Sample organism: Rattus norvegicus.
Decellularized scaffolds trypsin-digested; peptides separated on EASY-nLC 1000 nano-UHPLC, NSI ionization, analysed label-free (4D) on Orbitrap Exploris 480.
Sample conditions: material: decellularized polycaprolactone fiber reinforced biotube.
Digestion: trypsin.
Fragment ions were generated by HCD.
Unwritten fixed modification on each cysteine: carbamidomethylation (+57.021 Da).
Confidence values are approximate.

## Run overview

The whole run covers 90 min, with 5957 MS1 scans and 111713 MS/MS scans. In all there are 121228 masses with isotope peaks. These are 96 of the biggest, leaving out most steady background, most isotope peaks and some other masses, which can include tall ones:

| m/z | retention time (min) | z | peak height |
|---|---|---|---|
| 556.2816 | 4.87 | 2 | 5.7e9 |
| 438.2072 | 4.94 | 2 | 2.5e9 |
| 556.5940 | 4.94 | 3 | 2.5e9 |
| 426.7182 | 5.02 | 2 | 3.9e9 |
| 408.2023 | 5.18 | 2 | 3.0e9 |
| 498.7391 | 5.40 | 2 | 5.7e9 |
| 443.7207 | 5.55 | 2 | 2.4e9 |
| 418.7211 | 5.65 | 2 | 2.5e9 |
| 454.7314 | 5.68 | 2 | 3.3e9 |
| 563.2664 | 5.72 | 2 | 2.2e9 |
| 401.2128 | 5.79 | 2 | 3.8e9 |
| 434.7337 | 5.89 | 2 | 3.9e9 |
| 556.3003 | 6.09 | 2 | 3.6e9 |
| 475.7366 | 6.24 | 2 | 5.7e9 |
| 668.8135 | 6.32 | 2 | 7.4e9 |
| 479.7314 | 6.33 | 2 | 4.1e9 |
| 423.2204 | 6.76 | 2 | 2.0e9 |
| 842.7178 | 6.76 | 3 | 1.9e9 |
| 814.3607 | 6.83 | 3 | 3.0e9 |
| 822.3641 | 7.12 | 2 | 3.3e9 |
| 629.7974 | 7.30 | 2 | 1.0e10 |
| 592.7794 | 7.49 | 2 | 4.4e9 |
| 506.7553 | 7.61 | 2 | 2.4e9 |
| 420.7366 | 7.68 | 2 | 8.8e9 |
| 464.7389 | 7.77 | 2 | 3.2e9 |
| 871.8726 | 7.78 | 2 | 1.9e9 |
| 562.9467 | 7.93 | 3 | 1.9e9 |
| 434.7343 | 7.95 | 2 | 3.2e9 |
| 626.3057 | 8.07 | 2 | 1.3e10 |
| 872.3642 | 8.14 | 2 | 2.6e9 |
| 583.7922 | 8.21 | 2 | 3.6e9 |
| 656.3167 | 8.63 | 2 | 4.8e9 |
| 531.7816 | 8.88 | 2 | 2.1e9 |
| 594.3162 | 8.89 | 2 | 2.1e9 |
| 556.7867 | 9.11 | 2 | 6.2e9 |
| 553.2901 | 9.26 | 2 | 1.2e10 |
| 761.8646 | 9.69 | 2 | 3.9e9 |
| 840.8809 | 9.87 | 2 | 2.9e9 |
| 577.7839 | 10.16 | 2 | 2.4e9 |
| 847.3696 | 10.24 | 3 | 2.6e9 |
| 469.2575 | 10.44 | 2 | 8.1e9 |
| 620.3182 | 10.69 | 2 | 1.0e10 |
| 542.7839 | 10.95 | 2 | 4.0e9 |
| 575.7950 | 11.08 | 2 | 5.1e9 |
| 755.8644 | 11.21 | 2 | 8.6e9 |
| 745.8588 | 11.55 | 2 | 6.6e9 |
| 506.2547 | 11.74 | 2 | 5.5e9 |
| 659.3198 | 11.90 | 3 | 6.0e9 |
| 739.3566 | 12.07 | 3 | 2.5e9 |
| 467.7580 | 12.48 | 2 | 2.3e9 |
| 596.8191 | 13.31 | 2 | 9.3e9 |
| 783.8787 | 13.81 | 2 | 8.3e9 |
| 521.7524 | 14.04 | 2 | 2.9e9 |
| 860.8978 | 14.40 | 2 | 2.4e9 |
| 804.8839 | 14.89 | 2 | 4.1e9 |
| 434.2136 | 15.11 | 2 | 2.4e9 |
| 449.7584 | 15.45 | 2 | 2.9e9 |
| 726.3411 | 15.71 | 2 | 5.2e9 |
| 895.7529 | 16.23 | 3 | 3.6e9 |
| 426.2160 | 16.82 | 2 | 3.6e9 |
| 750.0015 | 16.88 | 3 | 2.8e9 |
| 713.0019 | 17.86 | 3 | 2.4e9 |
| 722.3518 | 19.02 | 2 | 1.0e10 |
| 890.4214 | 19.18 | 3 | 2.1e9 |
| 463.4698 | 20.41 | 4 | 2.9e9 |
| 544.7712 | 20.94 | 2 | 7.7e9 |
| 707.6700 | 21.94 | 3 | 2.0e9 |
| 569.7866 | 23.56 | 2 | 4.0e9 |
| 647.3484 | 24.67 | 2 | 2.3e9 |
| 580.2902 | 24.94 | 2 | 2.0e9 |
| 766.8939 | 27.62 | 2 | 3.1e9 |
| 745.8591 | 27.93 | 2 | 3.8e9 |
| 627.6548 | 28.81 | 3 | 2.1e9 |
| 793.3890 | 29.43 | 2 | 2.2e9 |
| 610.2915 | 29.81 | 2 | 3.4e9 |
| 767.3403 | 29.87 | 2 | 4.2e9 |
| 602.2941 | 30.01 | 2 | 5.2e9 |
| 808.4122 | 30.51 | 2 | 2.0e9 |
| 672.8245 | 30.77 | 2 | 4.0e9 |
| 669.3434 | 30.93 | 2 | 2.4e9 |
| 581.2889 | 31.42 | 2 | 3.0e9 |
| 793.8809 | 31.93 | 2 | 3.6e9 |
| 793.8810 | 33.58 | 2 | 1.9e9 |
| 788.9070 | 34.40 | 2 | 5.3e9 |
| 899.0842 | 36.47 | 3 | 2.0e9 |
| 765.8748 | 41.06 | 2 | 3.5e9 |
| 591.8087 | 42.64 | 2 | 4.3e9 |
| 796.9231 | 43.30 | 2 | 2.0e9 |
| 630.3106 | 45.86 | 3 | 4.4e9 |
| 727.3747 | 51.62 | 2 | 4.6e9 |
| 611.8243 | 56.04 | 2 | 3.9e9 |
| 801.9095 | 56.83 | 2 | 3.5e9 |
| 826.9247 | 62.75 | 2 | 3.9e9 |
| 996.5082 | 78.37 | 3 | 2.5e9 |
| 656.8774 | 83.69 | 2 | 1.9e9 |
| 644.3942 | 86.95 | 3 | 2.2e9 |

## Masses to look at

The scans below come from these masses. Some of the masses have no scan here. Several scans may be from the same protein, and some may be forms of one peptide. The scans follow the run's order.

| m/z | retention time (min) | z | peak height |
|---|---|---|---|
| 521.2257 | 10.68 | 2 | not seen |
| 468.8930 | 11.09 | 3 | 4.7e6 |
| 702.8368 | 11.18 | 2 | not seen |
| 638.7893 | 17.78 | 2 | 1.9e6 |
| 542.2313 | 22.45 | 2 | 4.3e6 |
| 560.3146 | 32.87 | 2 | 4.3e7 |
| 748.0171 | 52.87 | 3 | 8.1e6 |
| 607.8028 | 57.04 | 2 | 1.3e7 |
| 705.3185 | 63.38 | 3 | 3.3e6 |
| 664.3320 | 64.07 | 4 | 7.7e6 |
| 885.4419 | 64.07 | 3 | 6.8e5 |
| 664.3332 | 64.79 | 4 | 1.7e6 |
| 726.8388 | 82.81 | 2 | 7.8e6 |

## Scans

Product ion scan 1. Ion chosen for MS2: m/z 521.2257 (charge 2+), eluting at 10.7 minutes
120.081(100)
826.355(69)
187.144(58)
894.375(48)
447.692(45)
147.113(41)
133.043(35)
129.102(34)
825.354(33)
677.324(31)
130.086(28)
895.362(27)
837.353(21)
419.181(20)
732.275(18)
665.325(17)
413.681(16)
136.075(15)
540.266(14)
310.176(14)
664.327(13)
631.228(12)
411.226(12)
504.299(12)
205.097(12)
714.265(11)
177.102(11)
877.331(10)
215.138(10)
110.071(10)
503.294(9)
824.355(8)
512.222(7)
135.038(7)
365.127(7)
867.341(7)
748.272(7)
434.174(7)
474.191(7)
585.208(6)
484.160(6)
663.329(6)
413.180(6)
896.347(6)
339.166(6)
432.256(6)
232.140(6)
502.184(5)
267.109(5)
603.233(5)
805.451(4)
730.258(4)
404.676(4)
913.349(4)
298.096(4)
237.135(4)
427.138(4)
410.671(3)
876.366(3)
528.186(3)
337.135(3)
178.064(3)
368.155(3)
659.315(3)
Rank 1: FGCHETYK (0.99)
Source protein: Beta-2-glycoprotein 1 (Apoh, A6HK92)
Assignments:
* 110.071 = immonium H
* 120.081 = immonium F
* 129.102 = y1-H2O
* 130.086 = y1-NH3
* 133.043 = immonium C(cam)
* 136.075 = immonium Y
* 147.113 = y1
* 177.102 = a2
* 205.097 = b2
* 267.109 = int. HE
* 298.096 = int. CH
* 310.176 = y2
* 337.135 = a3
* 339.166 = y5++
* 365.127 = b3
* 368.155 = int. HET
* 410.671 = y6-NH3++
* 411.226 = y3
* 419.181 = y6++
* 427.138 = int. CHE
* 447.692 = y7++
* 474.191 = a4
* 484.160 = int. GCHE
* 502.184 = b4
* 512.222 = parent-H2O++
* 528.186 = int. CHET
* 540.266 = y4
* 603.233 = a5
* 631.228 = b5
* 659.315 = y5-H2O
* 677.324 = y5
* 714.265 = b6-H2O
* 732.275 = b6
* 837.353 = y6
* 876.366 = y7-H2O
* 877.331 = b7-H2O
* 894.375 = y7

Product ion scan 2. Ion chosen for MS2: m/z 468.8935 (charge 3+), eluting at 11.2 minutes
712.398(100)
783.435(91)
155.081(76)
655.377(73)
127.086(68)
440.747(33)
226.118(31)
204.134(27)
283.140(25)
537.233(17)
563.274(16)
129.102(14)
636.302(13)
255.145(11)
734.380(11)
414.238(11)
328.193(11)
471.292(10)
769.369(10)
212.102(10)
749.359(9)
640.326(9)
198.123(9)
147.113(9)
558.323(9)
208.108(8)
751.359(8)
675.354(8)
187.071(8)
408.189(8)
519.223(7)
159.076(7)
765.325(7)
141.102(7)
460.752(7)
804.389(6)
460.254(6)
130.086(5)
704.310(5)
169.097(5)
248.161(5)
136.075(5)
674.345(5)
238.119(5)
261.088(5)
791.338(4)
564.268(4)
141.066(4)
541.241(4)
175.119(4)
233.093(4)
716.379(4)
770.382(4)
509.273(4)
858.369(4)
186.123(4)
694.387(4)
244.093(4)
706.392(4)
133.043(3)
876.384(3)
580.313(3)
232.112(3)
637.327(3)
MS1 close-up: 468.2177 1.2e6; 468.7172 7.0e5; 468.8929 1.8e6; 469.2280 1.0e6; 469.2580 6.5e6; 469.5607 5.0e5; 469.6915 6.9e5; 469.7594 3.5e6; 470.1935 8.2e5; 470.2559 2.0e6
Rank 1: KLDGPEEVECTK (0.90)
Source protein: Beta-2-glycoprotein 1 (Apoh, A6HK92)
Assignments:
* 129.102 = y1-H2O
* 130.086 = y1-NH3
* 133.043 = immonium C(cam)
* 147.113 = y1
* 248.161 = y2
* 408.189 = y3
* 414.238 = b4
* 519.223 = y4-H2O
* 537.233 = y4
* 636.302 = y5
* 640.326 = b6
* 751.359 = b7-H2O
* 769.369 = b7
* 876.384 = y7-H2O

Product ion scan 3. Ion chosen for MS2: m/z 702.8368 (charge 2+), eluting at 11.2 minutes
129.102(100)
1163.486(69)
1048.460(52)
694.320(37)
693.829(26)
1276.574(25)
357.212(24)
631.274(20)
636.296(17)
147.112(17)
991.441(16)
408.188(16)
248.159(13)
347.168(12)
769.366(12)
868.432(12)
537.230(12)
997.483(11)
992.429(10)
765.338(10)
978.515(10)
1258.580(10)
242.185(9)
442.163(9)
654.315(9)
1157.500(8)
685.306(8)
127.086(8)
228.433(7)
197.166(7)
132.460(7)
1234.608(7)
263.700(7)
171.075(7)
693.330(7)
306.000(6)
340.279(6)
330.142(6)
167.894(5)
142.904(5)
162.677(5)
The same neutral mass as scan 2, at another charge and at about the same time. Shared peaks include scan 2's b7, y1, y2, y3, y4 and y5.
Rank 1: KLDGPEEVECTK (0.99)
Source protein: Beta-2-glycoprotein 1 (Apoh, A6HK92)
Assignments:
* 129.102 = y1-H2O
* 147.112 = y1
* 242.185 = b2
* 248.159 = y2
* 357.212 = b3
* 408.188 = y3
* 537.230 = y4
* 636.296 = y5
* 693.829 = parent-H2O++
* 694.320 = parent-NH3++
* 765.338 = y6
* 769.366 = b7
* 868.432 = b8
* 991.441 = y8
* 997.483 = b9
* 1048.460 = y9
* 1157.500 = b10
* 1163.486 = y10
* 1258.580 = b11
* 1276.574 = y11

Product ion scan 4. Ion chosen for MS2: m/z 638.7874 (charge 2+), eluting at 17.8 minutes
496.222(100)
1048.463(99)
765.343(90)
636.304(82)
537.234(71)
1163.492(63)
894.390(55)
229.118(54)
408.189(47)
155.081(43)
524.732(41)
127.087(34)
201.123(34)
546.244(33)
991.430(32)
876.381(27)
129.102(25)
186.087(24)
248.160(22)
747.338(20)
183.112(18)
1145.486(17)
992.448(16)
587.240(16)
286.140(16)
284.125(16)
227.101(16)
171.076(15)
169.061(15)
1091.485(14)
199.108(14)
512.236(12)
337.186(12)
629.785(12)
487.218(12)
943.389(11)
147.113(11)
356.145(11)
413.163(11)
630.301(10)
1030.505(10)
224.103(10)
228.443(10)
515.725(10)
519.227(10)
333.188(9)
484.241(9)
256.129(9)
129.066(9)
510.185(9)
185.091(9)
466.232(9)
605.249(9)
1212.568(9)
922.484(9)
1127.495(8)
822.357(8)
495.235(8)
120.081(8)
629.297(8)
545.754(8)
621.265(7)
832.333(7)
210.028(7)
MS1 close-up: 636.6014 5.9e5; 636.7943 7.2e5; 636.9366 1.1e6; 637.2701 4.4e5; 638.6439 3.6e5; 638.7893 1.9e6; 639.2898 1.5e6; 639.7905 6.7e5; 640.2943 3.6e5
Relative to scan 2, the neutral mass is about 128.10 Da lighter. The peaks in common include scan 2's y1, y2, y3, y4 and y5. Shifted by that mass: that scan's b4 to 286.140 (b3 here), b6 to 512.236 (b5 here).
Rank 1: LDGPEEVECTK (0.99)
Source protein: Beta-2-glycoprotein 1 (Apoh, A6HK92)
Assignments:
* 127.087 = int. GP-CO
* 129.102 = y1-H2O
* 147.113 = y1
* 155.081 = int. GP
* 199.108 = int. PE-CO
* 201.123 = a2
* 227.101 = int. PE
* 229.118 = b2
* 248.160 = y2
* 284.125 = int. GPE
* 286.140 = b3
* 356.145 = int. PEE
* 408.189 = y3
* 413.163 = int. GPEE
* 484.241 = a5
* 487.218 = y8-H2O++
* 496.222 = y8++
* 512.236 = b5
* 515.725 = y9-H2O++
* 519.227 = y4-H2O
* 524.732 = y9++
* 537.234 = y4
* 629.785 = parent-H2O++
* 636.304 = y5
* 747.338 = y6-H2O
* 765.343 = y6
* 876.381 = y7-H2O
* 894.390 = y7
* 991.430 = y8
* 1048.463 = y9
* 1145.486 = y10-H2O
* 1163.492 = y10

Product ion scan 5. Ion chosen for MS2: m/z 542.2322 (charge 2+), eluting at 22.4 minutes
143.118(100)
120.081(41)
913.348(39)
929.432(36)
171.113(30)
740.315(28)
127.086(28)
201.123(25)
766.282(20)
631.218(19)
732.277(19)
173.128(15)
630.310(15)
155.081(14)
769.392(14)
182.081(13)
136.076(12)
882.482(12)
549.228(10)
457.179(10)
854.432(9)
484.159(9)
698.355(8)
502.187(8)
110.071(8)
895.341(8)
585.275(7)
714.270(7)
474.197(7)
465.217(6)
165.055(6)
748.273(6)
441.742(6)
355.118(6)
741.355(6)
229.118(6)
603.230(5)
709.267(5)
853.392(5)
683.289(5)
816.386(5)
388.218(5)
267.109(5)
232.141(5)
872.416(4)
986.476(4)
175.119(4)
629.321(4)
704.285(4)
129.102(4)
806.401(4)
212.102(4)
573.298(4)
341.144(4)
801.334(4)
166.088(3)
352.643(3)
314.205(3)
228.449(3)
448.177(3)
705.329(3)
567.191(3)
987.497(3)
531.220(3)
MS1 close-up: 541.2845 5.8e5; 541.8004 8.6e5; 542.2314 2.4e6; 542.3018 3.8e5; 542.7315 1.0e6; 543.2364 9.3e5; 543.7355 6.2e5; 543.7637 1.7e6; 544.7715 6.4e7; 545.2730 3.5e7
Rank 1: AVFGCHETY (0.99)
Source protein: Beta-2-glycoprotein 1 (Apoh, A6HK92)
Assignments:
* 110.071 = immonium H
* 120.081 = immonium F
* 136.076 = immonium Y
* 143.118 = a2
* 171.113 = b2
* 182.081 = y1
* 267.109 = int. HE
* 355.118 = int. GCH
* 448.177 = y7-H2O++
* 457.179 = y7++
* 484.159 = int. GCHE
* 502.187 = int. FGCH
* 531.220 = y4-H2O
* 549.228 = y4
* 709.267 = y5
* 748.273 = y6-H2O
* 766.282 = y6
* 801.334 = b7
* 895.341 = y7-H2O
* 913.348 = y7

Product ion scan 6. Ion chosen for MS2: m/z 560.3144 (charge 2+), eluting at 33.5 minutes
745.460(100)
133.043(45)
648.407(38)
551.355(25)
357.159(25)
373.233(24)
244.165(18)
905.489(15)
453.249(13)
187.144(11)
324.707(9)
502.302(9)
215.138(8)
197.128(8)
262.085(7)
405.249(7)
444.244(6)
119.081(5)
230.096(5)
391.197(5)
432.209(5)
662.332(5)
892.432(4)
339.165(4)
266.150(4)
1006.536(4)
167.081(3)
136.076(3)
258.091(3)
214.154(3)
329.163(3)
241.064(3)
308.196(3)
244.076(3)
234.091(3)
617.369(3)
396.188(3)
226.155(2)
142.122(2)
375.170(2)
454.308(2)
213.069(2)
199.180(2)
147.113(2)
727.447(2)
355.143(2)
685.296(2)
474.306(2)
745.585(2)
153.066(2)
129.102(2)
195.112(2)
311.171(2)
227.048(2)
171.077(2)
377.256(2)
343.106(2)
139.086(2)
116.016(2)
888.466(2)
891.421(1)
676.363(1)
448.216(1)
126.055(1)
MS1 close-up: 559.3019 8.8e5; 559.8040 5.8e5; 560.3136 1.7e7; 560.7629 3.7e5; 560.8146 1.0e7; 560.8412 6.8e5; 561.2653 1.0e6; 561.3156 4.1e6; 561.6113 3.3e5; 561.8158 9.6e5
Rank 1: ITCPPPPIPK (0.99)
Source protein: Beta-2-glycoprotein 1 (Apoh, A6HK92)
Assignments:
* 129.102 = y1-H2O
* 133.043 = immonium C(cam)
* 147.113 = y1
* 187.144 = a2
* 195.112 = int. PP
* 197.128 = b2-H2O
* 215.138 = b2
* 226.155 = y2-H2O
* 230.096 = int. CP-CO
* 234.091 = int. TC-CO
* 244.076 = int. TC-H2O
* 244.165 = y2
* 258.091 = int. CP
* 262.085 = int. TC
* 308.196 = int. PPI
* 324.707 = y6++
* 355.143 = int. CPP
* 357.159 = b3-H2O
* 373.233 = y7++
* 375.170 = b3
* 405.249 = int. PPPI
* 453.249 = y8++
* 502.302 = int. PPPPI
* 551.355 = y5
* 648.407 = y6
* 745.460 = y7
* 888.466 = y8-NH3
* 905.489 = y8
* 1006.536 = y9

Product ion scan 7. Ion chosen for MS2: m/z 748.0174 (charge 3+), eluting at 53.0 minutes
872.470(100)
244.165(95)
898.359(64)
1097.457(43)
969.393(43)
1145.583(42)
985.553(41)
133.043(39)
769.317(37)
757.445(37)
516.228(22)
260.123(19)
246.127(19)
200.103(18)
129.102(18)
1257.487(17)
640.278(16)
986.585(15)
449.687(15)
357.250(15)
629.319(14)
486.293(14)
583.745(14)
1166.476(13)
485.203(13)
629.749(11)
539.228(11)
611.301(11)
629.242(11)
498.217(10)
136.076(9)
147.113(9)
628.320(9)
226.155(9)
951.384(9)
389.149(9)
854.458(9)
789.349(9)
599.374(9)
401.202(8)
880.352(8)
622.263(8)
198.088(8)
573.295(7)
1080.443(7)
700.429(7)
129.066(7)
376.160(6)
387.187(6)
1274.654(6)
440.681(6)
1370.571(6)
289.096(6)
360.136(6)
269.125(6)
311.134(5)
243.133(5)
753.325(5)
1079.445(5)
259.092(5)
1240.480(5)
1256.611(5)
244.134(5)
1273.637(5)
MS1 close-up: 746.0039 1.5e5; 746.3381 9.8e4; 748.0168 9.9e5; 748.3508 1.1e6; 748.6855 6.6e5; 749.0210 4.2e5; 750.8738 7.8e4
Rank 1: KCSYTEEAQCIDGTIEIPK (0.99)
Source protein: Beta-2-glycoprotein 1 (Apoh, A6HK92)
Assignments:
* 129.102 = y1-H2O
* 133.043 = immonium C(cam)
* 136.076 = immonium Y
* 147.113 = y1
* 200.103 = int. AQ
* 226.155 = y2-H2O
* 243.133 = int. IE
* 244.165 = y2
* 259.092 = int. EE
* 289.096 = int. QC
* 357.250 = y3
* 360.136 = int. AQC
* 376.160 = b3
* 387.187 = int. IDGT
* 389.149 = int. CID
* 401.202 = int. GTIE
* 440.681 = b7-H2O++
* 449.687 = b7++
* 485.203 = b8++
* 486.293 = y4
* 539.228 = b4
* 573.295 = y10++
* 599.374 = y5
* 622.263 = b5-H2O
* 628.320 = y11-H2O++
* 629.242 = b10++
* 629.749 = b10++ iso1
* 640.278 = b5
* 700.429 = y6
* 757.445 = y7
* 769.317 = b6
* 854.458 = y8-H2O
* 872.470 = y8
* 880.352 = b7-H2O
* 898.359 = b7
* 951.384 = b8-H2O
* 969.393 = b8
* 985.553 = y9
* 1079.445 = b9-H2O
* 1080.443 = b9-NH3
* 1097.457 = b9
* 1145.583 = y10
* 1256.611 = y11-NH3
* 1257.487 = b10
* 1273.637 = y11
* 1370.571 = b11

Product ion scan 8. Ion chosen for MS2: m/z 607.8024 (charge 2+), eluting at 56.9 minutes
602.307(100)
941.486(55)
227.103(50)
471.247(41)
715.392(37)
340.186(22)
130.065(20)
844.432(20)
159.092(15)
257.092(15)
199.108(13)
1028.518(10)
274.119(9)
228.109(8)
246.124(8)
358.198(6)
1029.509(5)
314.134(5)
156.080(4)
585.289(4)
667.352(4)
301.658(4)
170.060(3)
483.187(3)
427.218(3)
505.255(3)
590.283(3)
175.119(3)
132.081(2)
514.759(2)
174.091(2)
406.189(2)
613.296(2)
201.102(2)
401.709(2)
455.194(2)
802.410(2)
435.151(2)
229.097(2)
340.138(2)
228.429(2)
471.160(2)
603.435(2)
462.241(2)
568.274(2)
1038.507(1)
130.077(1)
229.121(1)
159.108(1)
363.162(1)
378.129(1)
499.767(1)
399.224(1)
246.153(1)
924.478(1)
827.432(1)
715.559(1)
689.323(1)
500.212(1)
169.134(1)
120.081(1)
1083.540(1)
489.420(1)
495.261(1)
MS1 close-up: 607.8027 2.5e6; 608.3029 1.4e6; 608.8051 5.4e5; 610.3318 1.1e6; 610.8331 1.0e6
Rank 1: WSPELPVCAR (0.99)
Source protein: Beta-2-glycoprotein 1 (Apoh, A6HK92)
Assignments:
* 159.092 = immonium W
* 175.119 = y1
* 199.108 = int. PE-CO
* 227.103 = int. PE
* 246.124 = a2
* 246.153 = y2
* 274.119 = b2
* 301.658 = y5++
* 314.134 = int. SPE
* 340.186 = int. PEL
* 358.198 = y6++
* 406.189 = y3
* 427.218 = int. SPEL
* 462.241 = y8-H2O++
* 471.247 = y8++
* 500.212 = b4
* 505.255 = y4
* 514.759 = y9++
* 585.289 = y5-NH3
* 602.307 = y5
* 613.296 = b5
* 715.392 = y6
* 844.432 = y7
* 941.486 = y8
* 1028.518 = y9

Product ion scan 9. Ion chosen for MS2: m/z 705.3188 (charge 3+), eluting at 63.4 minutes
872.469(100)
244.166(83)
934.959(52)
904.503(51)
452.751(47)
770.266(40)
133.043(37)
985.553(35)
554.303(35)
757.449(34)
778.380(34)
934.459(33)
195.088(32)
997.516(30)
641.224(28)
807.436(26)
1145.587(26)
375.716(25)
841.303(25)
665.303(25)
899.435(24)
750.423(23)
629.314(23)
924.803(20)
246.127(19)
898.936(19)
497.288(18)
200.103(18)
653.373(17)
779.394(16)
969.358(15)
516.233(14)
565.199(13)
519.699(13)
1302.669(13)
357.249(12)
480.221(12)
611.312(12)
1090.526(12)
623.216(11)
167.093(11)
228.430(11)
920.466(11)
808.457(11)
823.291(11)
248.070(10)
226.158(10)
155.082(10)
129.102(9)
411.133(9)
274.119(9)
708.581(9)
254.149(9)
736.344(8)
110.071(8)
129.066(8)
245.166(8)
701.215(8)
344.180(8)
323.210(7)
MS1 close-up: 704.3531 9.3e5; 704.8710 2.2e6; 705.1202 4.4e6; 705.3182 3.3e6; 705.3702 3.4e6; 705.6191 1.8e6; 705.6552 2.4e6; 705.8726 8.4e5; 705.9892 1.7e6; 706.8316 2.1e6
Compared with scan 7, this peptide measures about 128.10 Da lighter. The peaks in common include that scan's y2, y3, y7, y8, y9 and y10. Moved by the same mass: that scan's b3 to 248.070 (b2 here), b4 to 411.133 (b3 here), b6 to 641.224 (b5 here), b7 to 770.266 (b6 here), b8 to 841.303 (b7 here).
Rank 1: CSYTEEAQCIDGTIEIPK (0.99)
Source protein: Beta-2-glycoprotein 1 (Apoh, A6HK92)
Assignments:
* 129.102 = y1-H2O
* 133.043 = a1
* 244.166 = y2
* 248.070 = b2
* 344.180 = int. TIE
* 357.249 = y3
* 411.133 = b3
* 623.216 = b5-H2O
* 641.224 = b5
* 757.449 = y7
* 770.266 = b6
* 823.291 = b7-H2O
* 841.303 = b7
* 872.469 = y8
* 969.358 = b8
* 985.553 = y9
* 1145.587 = y10

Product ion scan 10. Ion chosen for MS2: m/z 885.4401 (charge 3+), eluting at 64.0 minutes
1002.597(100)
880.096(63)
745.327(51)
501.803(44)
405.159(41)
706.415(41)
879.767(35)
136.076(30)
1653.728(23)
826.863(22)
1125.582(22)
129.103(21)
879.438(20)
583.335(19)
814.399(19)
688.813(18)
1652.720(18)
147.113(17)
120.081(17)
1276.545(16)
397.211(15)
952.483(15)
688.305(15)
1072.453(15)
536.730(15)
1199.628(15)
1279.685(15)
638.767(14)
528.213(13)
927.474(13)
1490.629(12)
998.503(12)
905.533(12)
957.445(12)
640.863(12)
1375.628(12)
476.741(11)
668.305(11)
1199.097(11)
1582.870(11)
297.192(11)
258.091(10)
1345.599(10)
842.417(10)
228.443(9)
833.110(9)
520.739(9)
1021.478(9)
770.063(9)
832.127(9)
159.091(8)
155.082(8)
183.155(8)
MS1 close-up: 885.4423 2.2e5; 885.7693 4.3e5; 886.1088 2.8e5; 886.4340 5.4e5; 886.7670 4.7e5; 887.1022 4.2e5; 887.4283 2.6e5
Rank 1: CPFPSRPDN(deam)GFVNYPAKPVLSYK (0.95)
Source protein: Beta-2-glycoprotein 1 (Apoh, A6HK92)
Assignments:
* 120.081 = immonium F
* 129.103 = y1-H2O
* 136.076 = immonium Y
* 147.113 = y1
* 258.091 = b2
* 297.192 = int. PAK
* 397.211 = y3
* 405.159 = b3
* 501.803 = y9++
* 528.213 = b9-NH3++
* 536.730 = b9++
* 583.335 = y10++
* 638.767 = b11++
* 688.305 = b12++
* 688.813 = b12++ iso1
* 706.415 = y6
* 745.327 = b13++
* 826.863 = b14++
* 879.438 = parent-H2O+++
* 879.767 = parent-NH3+++
* 880.096 = parent-NH3+++ iso1
* 905.533 = y8
* 1002.597 = y9
* 1072.453 = b9
* 1125.582 = y20++
* 1199.097 = y21++
* 1276.545 = b11
* 1279.685 = y11
* 1375.628 = b12
* 1582.870 = y14
* 1652.720 = b14
* 1653.728 = b14 iso1

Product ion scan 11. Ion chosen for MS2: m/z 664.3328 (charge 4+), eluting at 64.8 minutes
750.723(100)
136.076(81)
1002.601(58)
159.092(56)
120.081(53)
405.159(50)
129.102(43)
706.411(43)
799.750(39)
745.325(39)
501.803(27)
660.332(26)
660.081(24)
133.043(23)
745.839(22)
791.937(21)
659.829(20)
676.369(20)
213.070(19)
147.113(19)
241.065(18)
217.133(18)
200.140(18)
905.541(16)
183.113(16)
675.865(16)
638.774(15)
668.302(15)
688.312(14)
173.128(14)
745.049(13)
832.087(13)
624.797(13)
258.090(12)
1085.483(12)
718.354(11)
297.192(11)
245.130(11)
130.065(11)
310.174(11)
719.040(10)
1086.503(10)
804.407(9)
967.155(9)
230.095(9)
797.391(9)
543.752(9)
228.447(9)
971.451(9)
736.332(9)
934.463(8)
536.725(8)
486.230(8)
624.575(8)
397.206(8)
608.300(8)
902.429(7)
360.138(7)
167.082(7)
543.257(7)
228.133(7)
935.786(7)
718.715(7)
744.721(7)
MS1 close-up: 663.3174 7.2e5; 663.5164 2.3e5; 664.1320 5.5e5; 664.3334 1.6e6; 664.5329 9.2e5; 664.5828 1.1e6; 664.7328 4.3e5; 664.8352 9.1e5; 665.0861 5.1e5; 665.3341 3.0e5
Same neutral mass as scan 10, in a different charge state. Shared peaks include that scan's b12++, b13++, y1, y3, y6, y8, y9 and y9++.
Rank 1: CPFPSRPDN(deam)GFVNYPAKPVLSYK (0.90)
Source protein: Beta-2-glycoprotein 1 (Apoh, A6HK92)
Assignments:
* 120.081 = immonium F
* 129.102 = y1-H2O
* 133.043 = a1
* 136.076 = immonium Y
* 147.113 = y1
* 200.140 = int. AK
* 217.133 = int. PF-CO
* 230.095 = a2
* 245.130 = int. PF
* 258.090 = b2
* 297.192 = int. PAK
* 310.174 = y2
* 397.206 = y3
* 405.159 = b3
* 501.803 = y9++
* 536.725 = b9++
* 638.774 = b11++
* 659.829 = parent-H2O++++
* 660.081 = parent-NH3++++
* 660.332 = parent-NH3++++ iso1
* 668.302 = int. PSRPDN(deam)
* 688.312 = b12++
* 706.411 = y6
* 736.332 = b13-H2O++
* 745.325 = b13++
* 750.723 = y20+++
* 791.937 = y14++
* 799.750 = y21+++
* 832.087 = y22+++
* 905.541 = y8
* 1002.601 = y9

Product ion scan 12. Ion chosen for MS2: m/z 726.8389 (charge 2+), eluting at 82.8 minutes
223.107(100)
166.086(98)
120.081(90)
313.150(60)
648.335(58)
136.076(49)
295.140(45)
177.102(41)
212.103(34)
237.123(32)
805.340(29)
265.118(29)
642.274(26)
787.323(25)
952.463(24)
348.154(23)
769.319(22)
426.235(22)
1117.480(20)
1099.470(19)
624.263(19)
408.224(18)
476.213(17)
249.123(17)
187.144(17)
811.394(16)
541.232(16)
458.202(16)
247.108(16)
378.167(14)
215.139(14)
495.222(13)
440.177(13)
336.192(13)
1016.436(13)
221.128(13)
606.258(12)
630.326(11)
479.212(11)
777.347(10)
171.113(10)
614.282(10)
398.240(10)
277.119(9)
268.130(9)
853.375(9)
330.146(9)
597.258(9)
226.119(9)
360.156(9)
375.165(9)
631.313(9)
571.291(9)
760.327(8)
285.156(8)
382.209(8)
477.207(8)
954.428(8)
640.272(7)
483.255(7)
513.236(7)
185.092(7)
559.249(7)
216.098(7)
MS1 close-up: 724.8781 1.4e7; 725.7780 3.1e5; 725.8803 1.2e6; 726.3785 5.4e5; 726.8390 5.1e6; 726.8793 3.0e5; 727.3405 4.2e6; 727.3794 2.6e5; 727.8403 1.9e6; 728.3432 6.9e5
Rank 1: YTTFEYPNTIGF (0.99)
Source protein: Beta-2-glycoprotein 1 (Apoh, A6HK92)
Assignments:
* 120.081 = immonium F
* 136.076 = immonium Y
* 166.086 = y1
* 171.113 = int. IG
* 187.144 = int. TI-CO
* 212.103 = int. PN
* 215.139 = int. TI
* 216.098 = int. NT
* 221.128 = int. TF-CO
* 223.107 = y2
* 237.123 = a2
* 247.108 = b2-H2O
* 249.123 = int. TF
* 265.118 = b2
* 277.119 = int. FE
* 295.140 = int. PNT-H2O
* 313.150 = int. PNT
* 336.192 = y3
* 348.154 = b3-H2O
* 360.156 = int. TFE-H2O
* 375.165 = int. YPN
* 378.167 = int. TFE
* 426.235 = int. PNTI
* 476.213 = int. YPNT
* 479.212 = int. TTFE
* 483.255 = int. PNTIG
* 495.222 = b4-H2O
* 513.236 = b4
* 541.232 = int. TFEY
* 614.282 = a5
* 624.263 = b5-H2O
* 630.326 = y6-H2O
* 631.313 = y6-NH3
* 642.274 = b5
* 648.335 = y6
* 777.347 = a6
* 787.323 = b6-H2O
* 805.340 = b6
* 811.394 = y7
* 1016.436 = b8
* 1099.470 = b9-H2O
* 1117.480 = b9

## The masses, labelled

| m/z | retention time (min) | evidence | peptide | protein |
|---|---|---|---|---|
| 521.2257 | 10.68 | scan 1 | FGCHETYK | Apoh |
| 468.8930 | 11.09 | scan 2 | KLDGPEEVECTK | Apoh |
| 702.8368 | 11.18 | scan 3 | KLDGPEEVECTK | Apoh |
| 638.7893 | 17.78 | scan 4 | LDGPEEVECTK | Apoh |
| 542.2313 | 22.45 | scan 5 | AVFGCHETY | Apoh |
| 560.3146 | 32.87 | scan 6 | ITCPPPPIPK | Apoh |
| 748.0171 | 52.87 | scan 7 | KCSYTEEAQCIDGTIEIPK | Apoh |
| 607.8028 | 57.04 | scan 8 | WSPELPVCAR | Apoh |
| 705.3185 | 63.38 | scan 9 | CSYTEEAQCIDGTIEIPK | Apoh |
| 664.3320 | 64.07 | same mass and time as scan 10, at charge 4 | CPFPSRPDN(deam)GFVNYPAKPVLSYK | Apoh |
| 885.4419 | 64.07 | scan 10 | CPFPSRPDN(deam)GFVNYPAKPVLSYK | Apoh |
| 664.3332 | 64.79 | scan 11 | CPFPSRPDN(deam)GFVNYPAKPVLSYK | Apoh |
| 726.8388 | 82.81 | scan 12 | YTTFEYPNTIGF | Apoh |

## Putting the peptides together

- Scans 1, 2, 3, 4, 5, 6, 7, 8, 9, 10, 11 and 12: 10 peptides of Beta-2-glycoprotein 1 (Apoh, A6HK92). These scans cover residues 97-108, 130-149, 205-227, 230-250 and 306-324 of its 345 residues.